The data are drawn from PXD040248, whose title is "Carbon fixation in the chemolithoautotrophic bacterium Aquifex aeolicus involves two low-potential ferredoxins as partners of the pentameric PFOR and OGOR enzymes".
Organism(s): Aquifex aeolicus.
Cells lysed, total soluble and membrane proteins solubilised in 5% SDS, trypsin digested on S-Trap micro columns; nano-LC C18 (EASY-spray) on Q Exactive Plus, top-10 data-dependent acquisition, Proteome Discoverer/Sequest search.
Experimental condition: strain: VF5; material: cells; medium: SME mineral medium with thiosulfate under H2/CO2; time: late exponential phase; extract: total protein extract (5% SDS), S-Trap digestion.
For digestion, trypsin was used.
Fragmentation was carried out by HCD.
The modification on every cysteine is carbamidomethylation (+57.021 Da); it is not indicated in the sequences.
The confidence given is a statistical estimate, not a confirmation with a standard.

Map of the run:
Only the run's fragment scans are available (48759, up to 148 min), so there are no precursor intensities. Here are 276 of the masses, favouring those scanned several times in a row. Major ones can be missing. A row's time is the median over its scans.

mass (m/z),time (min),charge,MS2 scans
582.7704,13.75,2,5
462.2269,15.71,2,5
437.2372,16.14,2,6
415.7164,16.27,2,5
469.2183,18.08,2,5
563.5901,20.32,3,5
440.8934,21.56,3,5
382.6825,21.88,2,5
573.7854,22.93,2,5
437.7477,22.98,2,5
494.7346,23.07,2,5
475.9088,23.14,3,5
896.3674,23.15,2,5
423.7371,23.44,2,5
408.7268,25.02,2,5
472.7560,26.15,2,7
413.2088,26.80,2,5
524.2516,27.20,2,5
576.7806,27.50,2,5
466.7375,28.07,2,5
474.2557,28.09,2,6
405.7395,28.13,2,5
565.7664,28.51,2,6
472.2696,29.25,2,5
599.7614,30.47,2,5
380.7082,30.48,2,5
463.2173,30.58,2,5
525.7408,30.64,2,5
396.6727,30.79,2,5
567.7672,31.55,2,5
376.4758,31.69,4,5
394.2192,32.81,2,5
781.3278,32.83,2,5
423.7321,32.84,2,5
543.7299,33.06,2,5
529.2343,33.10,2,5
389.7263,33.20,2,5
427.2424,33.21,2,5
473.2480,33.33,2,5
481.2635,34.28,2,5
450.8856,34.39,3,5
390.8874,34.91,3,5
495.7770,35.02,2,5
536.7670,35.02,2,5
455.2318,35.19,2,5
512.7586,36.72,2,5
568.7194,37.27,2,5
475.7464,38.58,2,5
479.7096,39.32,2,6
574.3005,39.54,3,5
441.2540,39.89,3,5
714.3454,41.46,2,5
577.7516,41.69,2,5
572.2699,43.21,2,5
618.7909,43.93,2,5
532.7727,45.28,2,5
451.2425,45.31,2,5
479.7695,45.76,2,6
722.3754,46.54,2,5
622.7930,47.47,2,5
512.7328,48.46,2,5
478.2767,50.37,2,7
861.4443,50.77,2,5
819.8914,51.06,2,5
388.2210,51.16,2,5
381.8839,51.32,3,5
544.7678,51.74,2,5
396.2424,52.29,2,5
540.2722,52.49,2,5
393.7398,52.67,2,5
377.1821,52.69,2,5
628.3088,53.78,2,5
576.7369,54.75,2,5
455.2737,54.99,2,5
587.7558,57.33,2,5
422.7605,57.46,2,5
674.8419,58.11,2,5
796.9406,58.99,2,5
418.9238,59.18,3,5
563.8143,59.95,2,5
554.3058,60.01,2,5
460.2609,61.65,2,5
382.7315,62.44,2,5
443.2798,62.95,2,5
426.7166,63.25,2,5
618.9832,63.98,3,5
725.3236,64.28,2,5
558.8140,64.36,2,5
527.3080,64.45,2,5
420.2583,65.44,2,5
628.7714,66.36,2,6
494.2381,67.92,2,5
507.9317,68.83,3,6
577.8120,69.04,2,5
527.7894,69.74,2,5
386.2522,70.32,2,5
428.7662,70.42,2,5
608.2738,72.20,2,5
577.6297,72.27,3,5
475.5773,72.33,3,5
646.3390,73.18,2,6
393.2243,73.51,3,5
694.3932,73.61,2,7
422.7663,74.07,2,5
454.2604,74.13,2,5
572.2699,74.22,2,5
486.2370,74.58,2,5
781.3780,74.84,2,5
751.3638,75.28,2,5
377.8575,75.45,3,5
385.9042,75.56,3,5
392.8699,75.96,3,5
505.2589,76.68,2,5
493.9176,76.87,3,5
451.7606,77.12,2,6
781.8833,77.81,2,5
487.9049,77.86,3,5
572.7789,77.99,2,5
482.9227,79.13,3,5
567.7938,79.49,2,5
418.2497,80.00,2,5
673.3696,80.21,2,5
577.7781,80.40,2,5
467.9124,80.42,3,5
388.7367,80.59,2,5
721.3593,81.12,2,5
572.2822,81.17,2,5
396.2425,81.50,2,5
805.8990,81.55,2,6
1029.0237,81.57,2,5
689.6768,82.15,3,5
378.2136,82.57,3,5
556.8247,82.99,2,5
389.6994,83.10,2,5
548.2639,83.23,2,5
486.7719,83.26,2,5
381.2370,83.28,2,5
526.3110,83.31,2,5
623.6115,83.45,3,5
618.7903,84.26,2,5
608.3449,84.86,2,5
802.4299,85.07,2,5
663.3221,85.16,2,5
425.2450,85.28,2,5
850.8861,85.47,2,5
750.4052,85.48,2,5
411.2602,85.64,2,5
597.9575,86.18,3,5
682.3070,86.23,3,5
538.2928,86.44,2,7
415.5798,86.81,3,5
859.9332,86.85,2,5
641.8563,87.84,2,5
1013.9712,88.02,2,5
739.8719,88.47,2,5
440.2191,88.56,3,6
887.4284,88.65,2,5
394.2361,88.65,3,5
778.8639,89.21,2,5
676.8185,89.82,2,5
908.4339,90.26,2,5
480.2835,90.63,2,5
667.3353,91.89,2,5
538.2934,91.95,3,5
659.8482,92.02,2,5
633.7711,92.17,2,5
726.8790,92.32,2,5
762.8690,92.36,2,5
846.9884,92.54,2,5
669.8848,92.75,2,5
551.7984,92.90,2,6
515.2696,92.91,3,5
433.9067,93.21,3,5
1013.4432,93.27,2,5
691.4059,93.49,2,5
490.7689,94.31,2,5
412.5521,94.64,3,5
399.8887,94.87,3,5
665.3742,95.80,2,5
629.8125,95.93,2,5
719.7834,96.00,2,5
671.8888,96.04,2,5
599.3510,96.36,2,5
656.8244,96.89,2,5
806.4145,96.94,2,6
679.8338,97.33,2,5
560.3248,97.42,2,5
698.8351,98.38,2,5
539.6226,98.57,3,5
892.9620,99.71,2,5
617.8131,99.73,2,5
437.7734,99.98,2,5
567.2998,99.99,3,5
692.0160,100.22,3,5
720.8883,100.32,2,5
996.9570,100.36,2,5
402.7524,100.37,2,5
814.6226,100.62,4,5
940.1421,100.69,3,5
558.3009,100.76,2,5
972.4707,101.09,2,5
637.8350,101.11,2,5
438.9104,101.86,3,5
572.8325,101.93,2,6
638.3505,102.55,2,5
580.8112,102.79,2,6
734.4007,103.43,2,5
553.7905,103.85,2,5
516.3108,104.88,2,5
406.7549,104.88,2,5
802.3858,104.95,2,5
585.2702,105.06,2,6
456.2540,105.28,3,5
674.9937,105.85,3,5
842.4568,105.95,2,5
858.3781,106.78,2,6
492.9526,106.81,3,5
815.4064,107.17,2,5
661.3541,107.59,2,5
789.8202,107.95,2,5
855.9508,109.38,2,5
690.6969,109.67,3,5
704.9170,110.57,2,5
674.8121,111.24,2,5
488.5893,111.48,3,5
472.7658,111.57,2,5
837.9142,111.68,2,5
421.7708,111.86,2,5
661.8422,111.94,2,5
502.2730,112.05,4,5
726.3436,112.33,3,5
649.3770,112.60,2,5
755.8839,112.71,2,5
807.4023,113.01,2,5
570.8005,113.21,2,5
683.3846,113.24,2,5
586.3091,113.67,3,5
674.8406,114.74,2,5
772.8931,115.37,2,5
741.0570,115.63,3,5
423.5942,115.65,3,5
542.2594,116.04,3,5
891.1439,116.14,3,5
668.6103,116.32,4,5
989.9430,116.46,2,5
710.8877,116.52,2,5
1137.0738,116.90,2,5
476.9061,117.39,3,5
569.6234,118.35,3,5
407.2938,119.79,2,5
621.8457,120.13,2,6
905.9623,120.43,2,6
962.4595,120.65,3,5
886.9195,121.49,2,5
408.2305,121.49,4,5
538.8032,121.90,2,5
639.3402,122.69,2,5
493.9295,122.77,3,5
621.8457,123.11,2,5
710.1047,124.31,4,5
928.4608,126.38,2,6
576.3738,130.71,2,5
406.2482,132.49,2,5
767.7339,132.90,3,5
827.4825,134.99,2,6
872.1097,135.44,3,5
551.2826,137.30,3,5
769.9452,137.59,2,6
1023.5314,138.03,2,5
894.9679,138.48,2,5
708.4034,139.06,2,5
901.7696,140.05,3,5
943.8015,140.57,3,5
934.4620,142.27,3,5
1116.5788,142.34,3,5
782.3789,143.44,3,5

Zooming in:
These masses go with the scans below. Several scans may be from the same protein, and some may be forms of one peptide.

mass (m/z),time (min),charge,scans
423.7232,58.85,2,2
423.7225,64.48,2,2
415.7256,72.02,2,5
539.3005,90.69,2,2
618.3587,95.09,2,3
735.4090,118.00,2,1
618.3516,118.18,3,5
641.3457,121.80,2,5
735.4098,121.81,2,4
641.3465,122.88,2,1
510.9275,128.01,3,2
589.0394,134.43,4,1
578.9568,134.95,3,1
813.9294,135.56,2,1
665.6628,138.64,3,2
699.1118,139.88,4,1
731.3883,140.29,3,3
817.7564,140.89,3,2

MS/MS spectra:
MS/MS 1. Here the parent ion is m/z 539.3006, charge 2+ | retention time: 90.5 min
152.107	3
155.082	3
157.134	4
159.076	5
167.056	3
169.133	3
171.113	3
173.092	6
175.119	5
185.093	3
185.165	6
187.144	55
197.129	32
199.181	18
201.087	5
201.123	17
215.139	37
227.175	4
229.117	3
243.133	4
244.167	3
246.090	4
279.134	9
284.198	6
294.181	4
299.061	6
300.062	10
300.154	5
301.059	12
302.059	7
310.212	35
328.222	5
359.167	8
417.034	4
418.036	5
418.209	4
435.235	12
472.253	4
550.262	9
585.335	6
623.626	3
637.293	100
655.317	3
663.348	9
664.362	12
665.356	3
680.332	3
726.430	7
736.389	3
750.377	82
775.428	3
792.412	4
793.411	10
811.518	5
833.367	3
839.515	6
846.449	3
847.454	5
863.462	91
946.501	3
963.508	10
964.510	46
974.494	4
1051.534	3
Sequences that fit:
1) ITLISDRPY, very high, 99%
From: Sulfide-quinone reductase (sqr, O67931)
Peak identities:
ion	m/z
y5	637.29
y7	863.46
y6	750.38
a2	187.14
y8	964.51
b2	215.14
b3-H2O	310.21
b2-H2O	197.13
int LI-CO	199.18
int IS	201.12
y3	435.24
y4	550.26
y2	279.13
int SDR	359.17
b3	328.22
int LI	227.18
y3-NH3	418.21
int ISDR	472.25
y8-H2O	946.50

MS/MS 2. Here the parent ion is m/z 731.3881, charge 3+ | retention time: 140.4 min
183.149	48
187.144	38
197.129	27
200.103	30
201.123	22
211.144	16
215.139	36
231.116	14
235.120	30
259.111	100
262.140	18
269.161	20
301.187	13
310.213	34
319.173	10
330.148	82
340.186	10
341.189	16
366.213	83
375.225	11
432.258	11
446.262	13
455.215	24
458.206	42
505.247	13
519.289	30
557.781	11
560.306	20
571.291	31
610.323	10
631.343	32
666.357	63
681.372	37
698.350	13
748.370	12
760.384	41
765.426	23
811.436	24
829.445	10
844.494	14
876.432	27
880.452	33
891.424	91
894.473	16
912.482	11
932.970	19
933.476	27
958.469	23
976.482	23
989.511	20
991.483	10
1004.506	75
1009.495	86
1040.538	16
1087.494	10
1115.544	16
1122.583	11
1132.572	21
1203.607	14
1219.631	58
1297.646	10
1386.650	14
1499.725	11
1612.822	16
Sequences that fit:
1) ITLISDRPYFGFTPAFPHL, high, 90%
From: Sulfide-quinone reductase (sqr, O67931)
Peak identities:
ion	m/z
y3	366.21
a2	187.14
y6	681.37
b2	215.14
b3-H2O	310.21
b2-H2O	197.13
y15 2+	876.43
y16 2+ M+1	933.48
y2	269.16
y17 2+	989.51
y16 2+	932.97
y6 2+	341.19

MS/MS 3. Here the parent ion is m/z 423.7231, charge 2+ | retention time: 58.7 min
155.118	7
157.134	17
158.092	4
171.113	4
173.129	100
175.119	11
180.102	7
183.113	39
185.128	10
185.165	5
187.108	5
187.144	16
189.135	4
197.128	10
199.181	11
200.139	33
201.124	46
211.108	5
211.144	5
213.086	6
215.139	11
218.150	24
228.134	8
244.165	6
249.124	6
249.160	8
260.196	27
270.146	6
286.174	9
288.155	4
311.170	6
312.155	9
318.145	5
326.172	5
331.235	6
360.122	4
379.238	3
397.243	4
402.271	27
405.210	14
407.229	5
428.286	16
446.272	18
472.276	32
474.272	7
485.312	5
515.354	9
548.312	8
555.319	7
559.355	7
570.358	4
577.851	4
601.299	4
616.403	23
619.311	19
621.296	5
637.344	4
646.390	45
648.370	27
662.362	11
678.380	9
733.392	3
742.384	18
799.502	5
Sequences that fit:
1) NLM(ox)PDLK, high, 95%
From: Sulfide-quinone reductase (sqr, O67931)
Peak identities:
ion	m/z
a2	200.14
y4	472.28
y2	260.20
y5	619.31
b2	228.13
b3-CH4SO	311.17
b2-NH3	211.11
y5-H2O	601.30
Probable co-eluting peptide: EVTLAIAK (2+), giving y2 218.15, y3 331.24, y4 402.27, y5 515.35, y6 616.40

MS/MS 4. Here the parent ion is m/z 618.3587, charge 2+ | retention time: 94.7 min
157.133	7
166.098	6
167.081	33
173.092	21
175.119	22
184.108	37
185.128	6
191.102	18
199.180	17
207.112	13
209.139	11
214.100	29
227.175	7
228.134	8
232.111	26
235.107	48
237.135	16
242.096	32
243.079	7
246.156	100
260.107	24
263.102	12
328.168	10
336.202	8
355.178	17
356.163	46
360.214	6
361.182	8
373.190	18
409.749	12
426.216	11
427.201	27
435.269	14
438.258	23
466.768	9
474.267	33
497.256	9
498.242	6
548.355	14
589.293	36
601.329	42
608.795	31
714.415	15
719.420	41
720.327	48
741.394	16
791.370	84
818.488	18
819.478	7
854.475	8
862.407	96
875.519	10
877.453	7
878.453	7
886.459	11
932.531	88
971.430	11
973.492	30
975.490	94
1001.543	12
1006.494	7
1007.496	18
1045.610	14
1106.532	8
Sequences that fit:
1) HVVVIGGGVGGIAT, very high, 99%
From: Sulfide-quinone reductase (sqr, O67931)
Peak identities:
ion	m/z
b11	932.53
b8	719.42
b10 2+	438.26
y2-H2O	173.09
b9	818.49
y2	191.10
b2	237.14
b5	548.36
b12	1045.61
b4	435.27
b9 2+	409.75
a2	209.14
b11 2+	466.77
int IGG	228.13
b3	336.20
b8 2+	360.21

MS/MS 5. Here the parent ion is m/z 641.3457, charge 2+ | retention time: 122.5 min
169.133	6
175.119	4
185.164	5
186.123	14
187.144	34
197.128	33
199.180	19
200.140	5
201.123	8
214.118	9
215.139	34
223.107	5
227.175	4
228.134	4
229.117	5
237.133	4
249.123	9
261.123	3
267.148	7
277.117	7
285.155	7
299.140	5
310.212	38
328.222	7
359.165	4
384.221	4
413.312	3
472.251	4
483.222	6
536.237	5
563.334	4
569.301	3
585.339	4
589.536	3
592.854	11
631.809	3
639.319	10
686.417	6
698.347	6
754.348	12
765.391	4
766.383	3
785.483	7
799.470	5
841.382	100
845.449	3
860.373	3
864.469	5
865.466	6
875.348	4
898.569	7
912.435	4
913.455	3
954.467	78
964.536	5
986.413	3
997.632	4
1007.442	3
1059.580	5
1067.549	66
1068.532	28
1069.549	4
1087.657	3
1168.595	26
Against scan 1, the neutral mass is about 204.09 Da heavier. Recurring here: scan 1's b2 and b3. Shifted by that mass: that scan's y2 to 483.22 (y4 here), y3 to 639.32 (y5 here), y4 to 754.35 (y6 here), y5 to 841.38 (y7 here), y6 to 954.47 (y8 here).
Sequences that fit:
1) ITLISDRPYFG, very high, 99%
From: Sulfide-quinone reductase (sqr, O67931)
Peak identities:
ion	m/z
y7	841.38
y8	954.47
y9	1067.55
b3-H2O	310.21
a2	187.14
b2	215.14
b2-H2O	197.13
y10	1168.60
int LI-CO	199.18
y6	754.35
y5	639.32
int IS	201.12
b3	328.22
y4	483.22
b9	1059.58
y2	223.11
b7	799.47
int LI	227.18
int SDR	359.17
int ISDR	472.25
int PY	261.12

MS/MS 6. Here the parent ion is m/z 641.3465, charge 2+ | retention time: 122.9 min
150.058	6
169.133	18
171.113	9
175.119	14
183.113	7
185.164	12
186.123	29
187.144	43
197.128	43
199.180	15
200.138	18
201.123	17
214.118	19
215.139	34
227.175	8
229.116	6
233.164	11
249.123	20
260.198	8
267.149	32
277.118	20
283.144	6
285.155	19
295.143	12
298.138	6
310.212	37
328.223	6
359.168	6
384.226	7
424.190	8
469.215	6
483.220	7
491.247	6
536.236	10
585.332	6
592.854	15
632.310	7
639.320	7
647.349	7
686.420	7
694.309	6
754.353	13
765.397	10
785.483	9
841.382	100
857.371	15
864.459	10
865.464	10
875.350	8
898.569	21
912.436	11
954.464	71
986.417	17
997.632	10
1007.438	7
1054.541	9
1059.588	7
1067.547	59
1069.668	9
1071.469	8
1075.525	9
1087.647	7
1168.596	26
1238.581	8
Same precursor as scan 5 and at about the same time. Recurring here: that scan's b9, y4, y5, y6, y7, y8, y9 and y10.
Sequences that fit:
1) ITLISDRPYFG, very high, 99%
From: Sulfide-quinone reductase (sqr, O67931)
Peak identities:
ion	m/z
y7	841.38
y8	954.46
y9	1067.55
a2	187.14
b2-H2O	197.13
b3-H2O	310.21
b2	215.14
y10	1168.60
int IS	201.12
int LI-CO	199.18
y6	754.35
int LI	227.18
y5	639.32
b9	1059.59
int IS-H2O	183.11
y4	483.22
int SDR	359.17
b3	328.22
y8-NH3 2+	469.22

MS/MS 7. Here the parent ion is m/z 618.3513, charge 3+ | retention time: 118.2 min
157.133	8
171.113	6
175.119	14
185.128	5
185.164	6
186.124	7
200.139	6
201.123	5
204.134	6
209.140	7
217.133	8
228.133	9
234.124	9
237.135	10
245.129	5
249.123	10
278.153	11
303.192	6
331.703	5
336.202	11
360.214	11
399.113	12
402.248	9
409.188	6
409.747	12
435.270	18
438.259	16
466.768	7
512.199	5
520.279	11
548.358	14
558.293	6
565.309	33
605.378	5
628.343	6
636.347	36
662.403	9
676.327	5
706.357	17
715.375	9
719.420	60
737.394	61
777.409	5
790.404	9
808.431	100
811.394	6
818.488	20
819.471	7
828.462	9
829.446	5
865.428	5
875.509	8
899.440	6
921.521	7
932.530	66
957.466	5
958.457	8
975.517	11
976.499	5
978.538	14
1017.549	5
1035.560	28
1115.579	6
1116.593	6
Relative to scan 4, this peptide measures about 617.33 Da heavier. Recurring here: that scan's b5, b8, b8 2+, b9, b9 2+, b10 2+, b11 and b11 2+. Shifted by that mass: that scan's y2 to 808.43 (y7 here).
Sequences that fit:
1) HVVVIGGGVGGIATAYNLR, very high, 99%
From: Sulfide-quinone reductase (sqr, O67931)
Peak identities:
ion	m/z
y7	808.43
b11	932.53
y6	737.39
b8	719.42
y5	636.35
y4	565.31
y10	1035.56
b9	818.49
b4	435.27
b10 2+	438.26
y1	175.12
y9	978.54
b5	548.36
b9 2+	409.75
b3	336.20
b8 2+	360.21
b2	237.14
int NL	228.13
y3	402.25
b7	662.40
int IA-CO	157.13
b10	875.51
a2	209.14
b11 2+	466.77
y8	921.52
int NL-CO	200.14
b6 2+	303.19
int IG	171.11
b7 2+	331.70
int IA	185.13
b6	605.38
y10-H2O	1017.55

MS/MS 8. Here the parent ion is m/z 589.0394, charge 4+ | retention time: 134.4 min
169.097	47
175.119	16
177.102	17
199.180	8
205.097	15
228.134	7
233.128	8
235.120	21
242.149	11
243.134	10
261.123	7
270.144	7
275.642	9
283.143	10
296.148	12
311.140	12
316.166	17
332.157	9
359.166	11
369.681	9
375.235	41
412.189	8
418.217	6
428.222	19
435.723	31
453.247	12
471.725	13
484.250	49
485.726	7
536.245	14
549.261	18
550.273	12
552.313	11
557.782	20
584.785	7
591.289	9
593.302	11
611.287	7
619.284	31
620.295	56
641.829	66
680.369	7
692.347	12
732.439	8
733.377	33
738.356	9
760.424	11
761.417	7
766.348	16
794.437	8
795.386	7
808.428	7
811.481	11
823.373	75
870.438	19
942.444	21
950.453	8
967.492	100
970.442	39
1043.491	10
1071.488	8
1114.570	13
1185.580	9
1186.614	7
Sequences that fit:
1) SDRPYFGFTPAFPHLAMGWR, very high, 99%
From: Sulfide-quinone reductase (sqr, O67931)
Peak identities:
ion	m/z
y8	967.49
b7	823.37
y11 2+	641.83
y5	620.30
y8 2+	484.25
int PA	169.10
b8	970.44
y6	733.38
y7 2+	435.72
b5	619.28
int PH	235.12
a8	942.44
y9 2+	557.78
y11 3+	428.22
y7	870.44
y4	549.26
int PAF	316.17
int FG-CO	177.10
y1	175.12
b6	766.35
int FG	205.10
b9 2+	536.25
y9	1114.57
y12 2+	692.35
int YF	311.14
int PAFPH	550.27
y10 2+	593.30
b3	359.17
int YF-CO	283.14
a9	1043.49
a5	591.29
a6	738.36
b7 2+	412.19
int PY-CO	233.13
b9	1071.49
y8-NH3	950.45
int TPA	270.14
int PY	261.12
b11-H2O 2+	611.29
b8 2+	485.73
y3	418.22

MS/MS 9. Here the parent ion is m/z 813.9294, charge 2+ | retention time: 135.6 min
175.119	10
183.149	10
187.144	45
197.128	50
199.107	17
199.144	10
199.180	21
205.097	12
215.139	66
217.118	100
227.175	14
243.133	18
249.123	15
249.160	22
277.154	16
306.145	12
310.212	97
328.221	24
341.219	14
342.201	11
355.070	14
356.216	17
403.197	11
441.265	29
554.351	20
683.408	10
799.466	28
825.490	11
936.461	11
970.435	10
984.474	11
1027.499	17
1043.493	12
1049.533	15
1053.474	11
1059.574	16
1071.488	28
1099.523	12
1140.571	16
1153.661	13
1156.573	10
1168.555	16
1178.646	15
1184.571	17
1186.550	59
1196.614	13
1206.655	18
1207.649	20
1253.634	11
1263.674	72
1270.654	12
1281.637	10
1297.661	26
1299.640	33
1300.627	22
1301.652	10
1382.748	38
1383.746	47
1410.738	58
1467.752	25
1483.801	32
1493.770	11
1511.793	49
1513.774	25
Against scan 6, the neutral mass is about 345.17 Da heavier. Recurring here: scan 6's b2, b3 and b9. Moved by the same mass: that scan's y5 to 984.47 (y8 here), y6 to 1099.52 (y9 here), y7 to 1186.55 (y10 here), y8 to 1299.64 (y11 here), y10 to 1513.77 (y13 here).
Sequences that fit:
1) ITLISDRPYFGFTP, very high, 99%
From: Sulfide-quinone reductase (sqr, O67931)
Peak identities:
ion	m/z
y2	217.12
b3-H2O	310.21
b11	1263.67
b2	215.14
y10	1186.55
b12	1410.74
b2-H2O	197.13
b13	1511.79
a12 M+1	1383.75
a2	187.14
a12	1382.75
y11	1299.64
a13	1483.80
b7	799.47
y13	1513.77
b3	328.22
int LI-CO	199.18
b10 M+1	1207.65
b10	1206.66
y2-H2O	199.11
b9	1059.57
y10-H2O	1168.56
int FT	249.12
int LI	227.18
int GFT	306.15
y9	1099.52
int FG	205.10
y4-H2O	403.20
y8	984.47
b13-H2O	1493.77
y11-H2O	1281.64

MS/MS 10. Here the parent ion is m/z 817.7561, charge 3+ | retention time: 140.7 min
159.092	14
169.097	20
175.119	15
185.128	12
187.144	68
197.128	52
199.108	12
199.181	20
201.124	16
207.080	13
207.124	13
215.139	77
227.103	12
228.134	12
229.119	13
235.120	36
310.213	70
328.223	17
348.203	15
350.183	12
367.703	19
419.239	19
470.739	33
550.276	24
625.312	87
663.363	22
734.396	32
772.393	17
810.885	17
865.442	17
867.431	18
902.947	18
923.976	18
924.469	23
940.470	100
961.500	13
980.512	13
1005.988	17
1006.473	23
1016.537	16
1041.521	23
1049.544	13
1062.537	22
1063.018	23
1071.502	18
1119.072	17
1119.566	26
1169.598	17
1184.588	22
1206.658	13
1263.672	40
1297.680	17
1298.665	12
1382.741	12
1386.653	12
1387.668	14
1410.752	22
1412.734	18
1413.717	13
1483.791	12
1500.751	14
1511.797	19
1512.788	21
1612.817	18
Against scan 2, the neutral mass is about 259.10 Da heavier. The peaks in common include scan 2's b2. Shifted by that mass, divided by the ion's charge: that scan's y3 to 625.31 (y6 here), y6 to 940.47 (y9 here), y6 2+ to 470.74 (y9 2+ here), y15 2+ to 1005.99 (y18 2+ here), y16 2+ to 1062.54 (y19 2+ here).
Sequences that fit:
1) ITLISDRPYFGFTPAFPHLAMG, very high, 99%
From: Sulfide-quinone reductase (sqr, O67931)
Peak identities:
ion	m/z
y9	940.47
y6	625.31
b2	215.14
b3-H2O	310.21
a2	187.14
b2-H2O	197.13
b11	1263.67
int PH	235.12
y9 2+	470.74
y20 2+ M+1	1119.57
int PAFPH	550.28
y10	1041.52
int PAFPHL	663.36
y19 2+	1062.54
b12	1410.75
b13 M+1	1512.79
int PA	169.10
int PHLA	419.24
b13	1511.80
y21 2+	1169.60
y7	772.39
b3	328.22
y18 2+	1005.99
y20 2+	1119.07
int IS	201.12
int PHL	348.20
b10	1206.66
int PH-CO	207.12
y2	207.08
a13	1483.79
int TP	199.11
int LA	185.13

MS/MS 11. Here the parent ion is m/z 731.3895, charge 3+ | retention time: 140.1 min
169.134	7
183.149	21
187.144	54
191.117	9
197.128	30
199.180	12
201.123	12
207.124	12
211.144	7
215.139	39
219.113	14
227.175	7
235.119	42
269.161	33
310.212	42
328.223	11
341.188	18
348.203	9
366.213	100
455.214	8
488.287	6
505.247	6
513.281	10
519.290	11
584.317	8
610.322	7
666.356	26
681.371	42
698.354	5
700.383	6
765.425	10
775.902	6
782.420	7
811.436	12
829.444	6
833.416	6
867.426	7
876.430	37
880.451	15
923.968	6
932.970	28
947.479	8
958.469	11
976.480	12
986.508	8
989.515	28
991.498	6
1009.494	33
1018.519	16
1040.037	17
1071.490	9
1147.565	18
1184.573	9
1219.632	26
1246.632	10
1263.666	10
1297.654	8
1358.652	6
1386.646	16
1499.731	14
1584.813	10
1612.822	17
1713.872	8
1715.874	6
Same precursor as scan 2 and at about the same time. Shared peaks include scan 2's b2, y2, y3, y6, y6 2+, y15 2+, y16 2+ and y17 2+.
Sequences that fit:
1) ITLISDRPYFGFTPAFPHL, very high, 99%
From: Sulfide-quinone reductase (sqr, O67931)
Peak identities:
ion	m/z
y3	366.21
a2	187.14
b3-H2O	310.21
y6	681.37
int PH	235.12
b2	215.14
y15 2+	876.43
y2	269.16
b2-H2O	197.13
y16 2+	932.97
y17 2+	989.52
y6 2+	341.19
y18 2+	1040.04
int AF	219.11
int IS	201.12
int LI-CO	199.18
int PH-CO	207.12
b3	328.22
y4	513.28
b11	1263.67
y3-H2O	348.20
int AF-CO	191.12
y5	584.32
y9	986.51
y7	782.42
int LI	227.18
y15-H2O 2+	867.43
y16-H2O 2+	923.97

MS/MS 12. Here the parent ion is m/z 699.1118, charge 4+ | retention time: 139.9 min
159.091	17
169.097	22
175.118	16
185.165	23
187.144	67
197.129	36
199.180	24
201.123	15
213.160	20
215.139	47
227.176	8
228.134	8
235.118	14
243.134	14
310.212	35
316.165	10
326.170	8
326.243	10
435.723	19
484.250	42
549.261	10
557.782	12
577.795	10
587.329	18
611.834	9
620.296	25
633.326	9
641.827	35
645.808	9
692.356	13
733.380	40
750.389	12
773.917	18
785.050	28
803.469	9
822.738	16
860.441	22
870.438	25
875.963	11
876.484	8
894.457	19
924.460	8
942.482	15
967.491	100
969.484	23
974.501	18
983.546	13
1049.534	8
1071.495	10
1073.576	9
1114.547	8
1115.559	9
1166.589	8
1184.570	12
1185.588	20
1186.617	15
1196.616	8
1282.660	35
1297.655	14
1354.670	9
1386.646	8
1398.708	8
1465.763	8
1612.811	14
Relative to scan 10, this peptide measures about 342.17 Da heavier. Recurring here: scan 10's b2. Shifted by that mass, divided by the ion's charge: that scan's y2 to 549.26 (y4 here), y6 to 967.49 (y8 here), y7 to 1114.55 (y9 here), y9 to 1282.66 (y11 here), y9 2+ to 641.83 (y11 2+ here).
Sequences that fit:
1) ITLISDRPYFGFTPAFPHLAMGWR, very high, 99%
From: Sulfide-quinone reductase (sqr, O67931)
Peak identities:
ion	m/z
y8	967.49
a2	187.14
b2	215.14
y8 2+	484.25
y6	733.38
b2-H2O	197.13
b3-H2O	310.21
y11	1282.66
y11 2+	641.83
y20 3+	785.05
y5	620.30
y7	870.44
int LI-CO	199.18
y22 3+	860.44
int PA	169.10
y10	1185.59
y7 2+	435.72
imm W	159.09
y1	175.12
y21 3+	822.74
int IS	201.12
int PH	235.12
y12 2+	692.36
y9 2+	557.78
y4	549.26
int PAF	316.17
y9 M+1	1115.56
int LI	227.18
y9	1114.55

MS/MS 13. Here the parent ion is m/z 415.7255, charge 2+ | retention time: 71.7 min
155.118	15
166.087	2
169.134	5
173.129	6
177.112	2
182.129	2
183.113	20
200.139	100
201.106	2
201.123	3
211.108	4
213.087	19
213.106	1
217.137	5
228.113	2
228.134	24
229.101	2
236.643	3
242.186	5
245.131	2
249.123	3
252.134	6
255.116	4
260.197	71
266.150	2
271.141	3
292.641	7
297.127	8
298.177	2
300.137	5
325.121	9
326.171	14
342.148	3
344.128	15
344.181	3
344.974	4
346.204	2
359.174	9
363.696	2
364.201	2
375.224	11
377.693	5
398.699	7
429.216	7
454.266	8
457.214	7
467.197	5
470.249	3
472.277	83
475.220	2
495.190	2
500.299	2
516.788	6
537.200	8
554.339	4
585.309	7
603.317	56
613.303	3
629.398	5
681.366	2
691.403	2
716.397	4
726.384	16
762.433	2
Relative to scan 3, the neutral mass is about 16.00 Da lighter. Recurring here: that scan's b2, y2 and y4. Shifted by that mass: scan 3's y5 to 603.32.
Sequences that fit:
1) NLMPDLK, very high, 99%
From: Sulfide-quinone reductase (sqr, O67931)
Peak identities:
ion	m/z
a2	200.14
y4	472.28
y2	260.20
y5	603.32
b2	228.13
int PD	213.09
int MPD	344.13
int PDL	326.17
y3	375.22
b3	359.17
y4-H2O	454.27
y5-H2O	585.31
int LMPD	457.21
int LM-CO	217.14
y2-H2O	242.19
y6	716.40
b2-NH3	211.11
b3-NH3	342.15
y4 2+	236.64
int MP	229.10
int MP-CO	201.11
int LM	245.13

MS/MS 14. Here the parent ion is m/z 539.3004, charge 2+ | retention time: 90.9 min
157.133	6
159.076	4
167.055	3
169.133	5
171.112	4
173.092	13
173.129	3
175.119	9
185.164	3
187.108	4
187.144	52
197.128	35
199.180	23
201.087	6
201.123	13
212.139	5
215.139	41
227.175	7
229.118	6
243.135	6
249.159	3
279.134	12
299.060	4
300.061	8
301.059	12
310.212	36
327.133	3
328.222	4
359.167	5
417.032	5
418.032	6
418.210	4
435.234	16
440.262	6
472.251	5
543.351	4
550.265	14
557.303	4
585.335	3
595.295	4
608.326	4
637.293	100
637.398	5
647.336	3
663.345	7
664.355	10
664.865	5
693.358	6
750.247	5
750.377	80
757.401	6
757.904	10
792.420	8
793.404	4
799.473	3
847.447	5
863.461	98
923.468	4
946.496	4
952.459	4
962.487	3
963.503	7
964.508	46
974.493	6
Same precursor as scan 1 and at about the same time. Recurring here: scan 1's b3, y2, y3, y4, y5, y6, y7 and y8.
Sequences that fit:
1) ITLISDRPY, very high, 99%
From: Sulfide-quinone reductase (sqr, O67931)
Peak identities:
ion	m/z
y5	637.29
y7	863.46
y6	750.38
a2	187.14
y8	964.51
b2	215.14
b3-H2O	310.21
b2-H2O	197.13
int LI-CO	199.18
y3	435.23
y4	550.27
int IS	201.12
y2	279.13
int LI	227.18
int ISDR	472.25
int SDR	359.17
b3	328.22
y8-H2O	946.50
y3-NH3	418.21
int IS-CO	173.13
b7	799.47

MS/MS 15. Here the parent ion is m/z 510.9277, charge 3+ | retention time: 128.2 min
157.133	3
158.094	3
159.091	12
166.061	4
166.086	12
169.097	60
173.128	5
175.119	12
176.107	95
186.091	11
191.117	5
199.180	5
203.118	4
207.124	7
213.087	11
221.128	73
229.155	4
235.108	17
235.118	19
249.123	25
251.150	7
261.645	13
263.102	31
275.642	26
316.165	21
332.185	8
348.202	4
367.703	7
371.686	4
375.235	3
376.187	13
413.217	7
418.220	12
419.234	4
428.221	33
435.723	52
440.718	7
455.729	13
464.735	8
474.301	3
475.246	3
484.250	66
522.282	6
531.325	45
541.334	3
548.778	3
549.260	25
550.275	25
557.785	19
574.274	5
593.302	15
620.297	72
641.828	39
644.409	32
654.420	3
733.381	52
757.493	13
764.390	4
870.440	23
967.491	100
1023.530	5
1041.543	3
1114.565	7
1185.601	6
Relative to scan 8, the neutral mass is about 822.37 Da lighter. Recurring here: scan 8's y7 2+, y8, y8 2+, y9, y9 2+, y10 2+, y11 2+ and y11 3+. Shifted by that mass: that scan's b9 to 249.12 (b2 here).
Sequences that fit:
1) FTPAFPHLAMGWR, very high, 99%
From: Sulfide-quinone reductase (sqr, O67931)
Peak identities:
ion	m/z
y8	967.49
a2	221.13
y5	620.30
y8 2+	484.25
int PA	169.10
y6	733.38
y7 2+	435.72
y11 2+	641.83
y11 3+	428.22
y4	549.26
int PAFPH	550.28
b2	249.12
y7	870.44
int PAF	316.17
int PH	235.12
y9 2+	557.79
y10 2+	593.30
imm W	159.09
y3	418.22
y1	175.12
int PAFP	413.22
y9	1114.57
int PH-CO	207.12
int HL	251.15
y10	1185.60
int PHL	348.20
y1-NH3	158.09

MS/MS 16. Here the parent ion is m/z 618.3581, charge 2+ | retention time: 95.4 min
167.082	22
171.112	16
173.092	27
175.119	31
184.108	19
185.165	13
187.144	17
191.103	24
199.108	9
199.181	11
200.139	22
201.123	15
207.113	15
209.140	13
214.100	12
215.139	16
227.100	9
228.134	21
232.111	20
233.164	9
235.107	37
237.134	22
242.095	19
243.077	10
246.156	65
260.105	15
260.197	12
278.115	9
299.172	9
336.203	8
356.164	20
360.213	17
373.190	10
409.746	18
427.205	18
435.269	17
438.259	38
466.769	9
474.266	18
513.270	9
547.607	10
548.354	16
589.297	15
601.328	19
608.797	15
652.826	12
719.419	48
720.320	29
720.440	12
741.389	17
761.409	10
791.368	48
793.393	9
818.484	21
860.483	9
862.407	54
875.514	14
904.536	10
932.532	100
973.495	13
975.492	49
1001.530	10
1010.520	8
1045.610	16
Same precursor as scan 4. Shared peaks include scan 4's b8 2+, b9, b9 2+, b10 2+, b11, b11 2+, b12 and y2.
Sequences that fit:
1) HVVVIGGGVGGIAT, very high, 99%
From: Sulfide-quinone reductase (sqr, O67931)
Peak identities:
ion	m/z
b11	932.53
b8	719.42
b10 2+	438.26
y2-H2O	173.09
y2	191.10
b2	237.13
b9	818.48
int IGG	228.13
b9 2+	409.75
b4	435.27
b8 2+	360.21
b12	1045.61
b5	548.35
b10	875.51
a2	209.14
a11	904.54
b11 2+	466.77
int GGIA	299.17
b3	336.20

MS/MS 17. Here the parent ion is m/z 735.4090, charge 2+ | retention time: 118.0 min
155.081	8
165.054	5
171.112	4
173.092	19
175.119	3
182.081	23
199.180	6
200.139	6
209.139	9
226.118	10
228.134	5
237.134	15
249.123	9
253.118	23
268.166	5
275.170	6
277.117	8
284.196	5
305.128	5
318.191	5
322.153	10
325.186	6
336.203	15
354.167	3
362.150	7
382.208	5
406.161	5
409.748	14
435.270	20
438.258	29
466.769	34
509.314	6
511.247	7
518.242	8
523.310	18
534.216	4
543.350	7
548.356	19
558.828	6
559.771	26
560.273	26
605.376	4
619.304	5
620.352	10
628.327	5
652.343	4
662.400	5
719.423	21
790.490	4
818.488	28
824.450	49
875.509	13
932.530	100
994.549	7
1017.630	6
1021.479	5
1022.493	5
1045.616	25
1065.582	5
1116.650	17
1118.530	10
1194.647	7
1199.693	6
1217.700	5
Relative to scan 4, this peptide measures about 234.10 Da heavier. The peaks in common include scan 4's b5, b8, b9, b9 2+, b10 2+, b11, b11 2+ and b12.
Sequences that fit:
1) HVVVIGGGVGGIATAY, very high, 99%
From: Sulfide-quinone reductase (sqr, O67931)
Peak identities:
ion	m/z
b11	932.53
b11 2+	466.77
b10 2+	438.26
b9	818.49
b12	1045.62
y2	253.12
y1	182.08
b8	719.42
b4	435.27
int AT	173.09
b5	548.36
b12 2+	523.31
b13	1116.65
b2	237.13
b3	336.20
b9 2+	409.75
b10	875.51
a2	209.14
int AT-H2O	155.08
b14-H2O	1199.69
b13 2+	558.83
b7	662.40
b3-H2O	318.19
int IGG	228.13
b14	1217.70
b6	605.38
a9	790.49
int IG	171.11
y3	354.17

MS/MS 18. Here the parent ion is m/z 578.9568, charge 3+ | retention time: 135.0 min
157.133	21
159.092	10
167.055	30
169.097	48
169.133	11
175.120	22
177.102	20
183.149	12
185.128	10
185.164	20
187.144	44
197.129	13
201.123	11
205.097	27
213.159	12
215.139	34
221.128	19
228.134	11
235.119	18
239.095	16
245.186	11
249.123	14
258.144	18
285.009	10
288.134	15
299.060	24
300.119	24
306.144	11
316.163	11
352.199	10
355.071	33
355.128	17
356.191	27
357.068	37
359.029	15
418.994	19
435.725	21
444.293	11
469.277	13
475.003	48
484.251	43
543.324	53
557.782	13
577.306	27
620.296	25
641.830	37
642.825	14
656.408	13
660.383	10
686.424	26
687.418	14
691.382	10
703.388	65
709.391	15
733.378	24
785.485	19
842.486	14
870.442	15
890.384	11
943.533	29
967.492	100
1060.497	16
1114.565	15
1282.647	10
Compared with scan 15, the neutral mass is about 204.09 Da heavier. Recurring here: scan 15's y6, y7, y7 2+, y8, y8 2+, y9, y9 2+ and y11 2+.
Sequences that fit:
1) FGFTPAFPHLAMGWR, very high, 98%
From: Sulfide-quinone reductase (sqr, O67931)
Peak identities:
ion	m/z
y8	967.49
y8 2+	484.25
y11 2+	641.83
b2	205.10
y5	620.30
y6	733.38
y1	175.12
y7 2+	435.73
a2	177.10
y7	870.44
int GFT-H2O	288.13
y9	1114.57
y9 2+	557.78
int PAF	316.16
int GFT	306.14
y11	1282.65
imm W	159.09

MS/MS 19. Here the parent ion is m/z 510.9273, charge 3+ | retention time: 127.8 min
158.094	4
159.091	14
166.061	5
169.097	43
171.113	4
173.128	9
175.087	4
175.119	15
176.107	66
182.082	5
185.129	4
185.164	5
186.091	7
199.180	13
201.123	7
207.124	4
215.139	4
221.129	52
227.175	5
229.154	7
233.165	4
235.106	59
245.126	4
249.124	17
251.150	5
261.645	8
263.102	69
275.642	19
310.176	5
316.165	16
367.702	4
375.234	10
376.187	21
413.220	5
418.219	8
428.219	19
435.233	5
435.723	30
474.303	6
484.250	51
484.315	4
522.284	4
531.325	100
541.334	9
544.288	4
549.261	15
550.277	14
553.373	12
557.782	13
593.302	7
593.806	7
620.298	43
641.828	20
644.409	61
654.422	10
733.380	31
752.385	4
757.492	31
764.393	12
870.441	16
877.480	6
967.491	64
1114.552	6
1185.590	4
The same precursor as scan 15 and at about the same time. Shared peaks include that scan's y8, y8 2+, y9, y9 2+, y10, y10 2+, y11 2+ and y11 3+.
Sequences that fit:
1) FTPAFPHLAMGWR, very high, 99%
From: Sulfide-quinone reductase (sqr, O67931)
Peak identities:
ion	m/z
y8	967.49
a2	221.13
y8 2+	484.25
y5	620.30
y6	733.38
y7 2+	435.72
y11 2+	641.83
y11 3+	428.22
b2	249.12
int PAF	316.17
y7	870.44
y4	549.26
y1	175.12
int PAFPH	550.28
imm W	159.09
y9 2+	557.78
y3	418.22
y10 2+ M+1	593.81
y10 2+	593.30
y9	1114.55
int PAFP	413.22
y1-NH3	158.09
y10	1185.59

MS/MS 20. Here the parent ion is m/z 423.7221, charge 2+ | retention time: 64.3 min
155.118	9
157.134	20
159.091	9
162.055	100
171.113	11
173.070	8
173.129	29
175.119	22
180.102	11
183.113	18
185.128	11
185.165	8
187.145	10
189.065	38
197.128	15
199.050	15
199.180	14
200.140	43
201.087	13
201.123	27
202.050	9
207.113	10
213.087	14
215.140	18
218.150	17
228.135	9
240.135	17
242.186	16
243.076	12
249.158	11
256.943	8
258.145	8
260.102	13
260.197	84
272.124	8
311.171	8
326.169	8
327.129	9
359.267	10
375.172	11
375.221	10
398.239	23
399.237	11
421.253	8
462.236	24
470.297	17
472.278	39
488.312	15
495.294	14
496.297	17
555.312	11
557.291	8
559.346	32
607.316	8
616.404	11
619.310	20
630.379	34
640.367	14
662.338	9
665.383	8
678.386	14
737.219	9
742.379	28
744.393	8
Same precursor as scan 3, but 6 min later. The peaks in common include that scan's b2, y2, y4 and y5.
Sequences that fit:
1) NLM(ox)PDLK, high, 95%
From: Sulfide-quinone reductase (sqr, O67931)
Peak identities:
ion	m/z
y2	260.20
a2	200.14
y4	472.28
y5	619.31
y2-H2O	242.19
b3	375.17
y5-CH4SO	555.31
y3	375.22
b2	228.14
b3-CH4SO	311.17

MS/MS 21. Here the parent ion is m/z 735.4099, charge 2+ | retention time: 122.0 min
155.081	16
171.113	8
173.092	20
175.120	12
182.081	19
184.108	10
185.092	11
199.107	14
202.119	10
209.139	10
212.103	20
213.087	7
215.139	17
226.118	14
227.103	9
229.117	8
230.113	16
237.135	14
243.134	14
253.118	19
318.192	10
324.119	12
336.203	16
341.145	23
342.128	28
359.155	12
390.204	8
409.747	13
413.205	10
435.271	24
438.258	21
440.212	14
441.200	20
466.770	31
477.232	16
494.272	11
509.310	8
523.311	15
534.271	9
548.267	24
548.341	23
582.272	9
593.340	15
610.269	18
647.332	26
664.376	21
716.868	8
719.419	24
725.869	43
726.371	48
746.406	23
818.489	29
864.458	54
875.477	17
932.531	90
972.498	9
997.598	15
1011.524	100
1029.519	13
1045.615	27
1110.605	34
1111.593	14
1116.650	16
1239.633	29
The same precursor as scan 17, but 4 min later. Recurring here: scan 17's b10 2+, b11, b11 2+, b12, b12 2+, b13, y1 and y2.
Sequences that fit:
1) HVVVIGGGVGGIATAY, very high, 99%
From: Sulfide-quinone reductase (sqr, O67931)
Peak identities:
ion	m/z
b11	932.53
b11 2+	466.77
b9	818.49
b12	1045.62
b8	719.42
b4	435.27
b10 2+	438.26
y2	253.12
y1	182.08
b13	1116.65
b3	336.20
b12 2+	523.31
b2	237.14
b9 2+	409.75
b3-H2O	318.19
a2	209.14

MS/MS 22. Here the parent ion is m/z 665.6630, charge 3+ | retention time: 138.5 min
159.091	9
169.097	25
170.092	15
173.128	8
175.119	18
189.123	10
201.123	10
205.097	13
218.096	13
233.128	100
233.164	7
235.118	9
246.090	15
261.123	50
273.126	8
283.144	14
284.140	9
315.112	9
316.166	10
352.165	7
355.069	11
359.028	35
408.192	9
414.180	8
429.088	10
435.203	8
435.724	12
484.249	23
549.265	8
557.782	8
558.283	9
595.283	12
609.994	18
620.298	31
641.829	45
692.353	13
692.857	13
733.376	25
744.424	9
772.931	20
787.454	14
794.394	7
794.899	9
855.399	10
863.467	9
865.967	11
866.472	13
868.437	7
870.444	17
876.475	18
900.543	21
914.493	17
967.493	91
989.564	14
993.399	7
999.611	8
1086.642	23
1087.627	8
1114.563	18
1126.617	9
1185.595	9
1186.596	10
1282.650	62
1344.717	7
Compared with scan 18, the neutral mass is about 260.12 Da heavier. The peaks in common include scan 18's y7, y7 2+, y8, y8 2+, y9, y9 2+, y11 and y11 2+.
Sequences that fit:
1) PYFGFTPAFPHLAMGWR, very high, 99%
From: Sulfide-quinone reductase (sqr, O67931)
Peak identities:
ion	m/z
a2	233.13
y8	967.49
y11	1282.65
b2	261.12
y11 2+	641.83
y5	620.30
int PA	169.10
y6	733.38
y8 2+	484.25
y1	175.12
y9	1114.56
y7	870.44
y12 2+ M+1	692.86
int FG	205.10
y12 2+	692.35
y7 2+	435.72
int PAF	316.17
y10 M+1	1186.60
imm W	159.09
b3	408.19
y10	1185.60
int PH	235.12
y9 2+ M+1	558.28
y14 2+ M+1	794.90
y9 2+	557.78
y4	549.27
int FGF	352.17
y14 2+	794.39

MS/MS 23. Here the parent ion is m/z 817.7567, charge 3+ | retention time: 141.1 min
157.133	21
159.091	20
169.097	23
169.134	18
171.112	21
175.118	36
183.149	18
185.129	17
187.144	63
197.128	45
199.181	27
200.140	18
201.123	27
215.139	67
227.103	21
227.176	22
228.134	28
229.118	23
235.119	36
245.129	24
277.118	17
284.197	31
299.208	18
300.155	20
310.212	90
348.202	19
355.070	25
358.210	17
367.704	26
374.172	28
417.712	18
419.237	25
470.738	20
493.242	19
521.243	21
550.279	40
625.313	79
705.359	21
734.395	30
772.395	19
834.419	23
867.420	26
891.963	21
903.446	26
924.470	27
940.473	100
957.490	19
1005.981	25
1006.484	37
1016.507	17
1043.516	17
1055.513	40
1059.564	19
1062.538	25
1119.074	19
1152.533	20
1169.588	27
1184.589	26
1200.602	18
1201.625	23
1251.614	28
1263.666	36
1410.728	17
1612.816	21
The same precursor as scan 10 and at about the same time. The peaks in common include that scan's y6, y7, y9, y9 2+, y18 2+, y19 2+, y20 2+ and y21 2+.
Sequences that fit:
1) ITLISDRPYFGFTPAFPHLAMG, high, 90%
From: Sulfide-quinone reductase (sqr, O67931)
Peak identities:
ion	m/z
y9	940.47
b3-H2O	310.21
y6	625.31
b2	215.14
a2	187.14
b2-H2O	197.13
int PAFPH	550.28
y18 2+ M+1	1006.48
b11	1263.67
y21 2+	1169.59
y19 2+	1062.54
y18 2+	1005.98
int PHLA	419.24
y9 2+	470.74
y20 2+	1119.07
int PHL	348.20
b9	1059.56
y7	772.40
b12	1410.73

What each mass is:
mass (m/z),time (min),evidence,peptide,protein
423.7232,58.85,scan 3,NLM(ox)PDLK,sqr
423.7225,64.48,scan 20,NLM(ox)PDLK,sqr
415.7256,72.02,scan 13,NLMPDLK,sqr
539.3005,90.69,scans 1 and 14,ITLISDRPY,sqr
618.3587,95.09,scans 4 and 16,HVVVIGGGVGGIAT,sqr
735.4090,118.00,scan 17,HVVVIGGGVGGIATAY,sqr
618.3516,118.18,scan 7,HVVVIGGGVGGIATAYNLR,sqr
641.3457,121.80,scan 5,ITLISDRPYFG,sqr
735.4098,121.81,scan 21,HVVVIGGGVGGIATAY,sqr
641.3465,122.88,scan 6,ITLISDRPYFG,sqr
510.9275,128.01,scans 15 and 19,FTPAFPHLAMGWR,sqr
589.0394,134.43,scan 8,SDRPYFGFTPAFPHLAMGWR,sqr
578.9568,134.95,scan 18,FGFTPAFPHLAMGWR,sqr
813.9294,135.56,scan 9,ITLISDRPYFGFTP,sqr
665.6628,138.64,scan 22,PYFGFTPAFPHLAMGWR,sqr
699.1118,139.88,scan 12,ITLISDRPYFGFTPAFPHLAMGWR,sqr
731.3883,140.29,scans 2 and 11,ITLISDRPYFGFTPAFPHL,sqr
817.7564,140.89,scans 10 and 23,ITLISDRPYFGFTPAFPHLAMG,sqr

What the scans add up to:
- Scans 1, 2, 3, 4, 5, 6, 7, 8, 9, 10, 11, 12, 13, 14, 15, 16, 17, 18, 19, 20, 21, 22 and 23: 14 peptides of Sulfide-quinone reductase (sqr, O67931). These scans cover residues 4-53 of its 430 residues.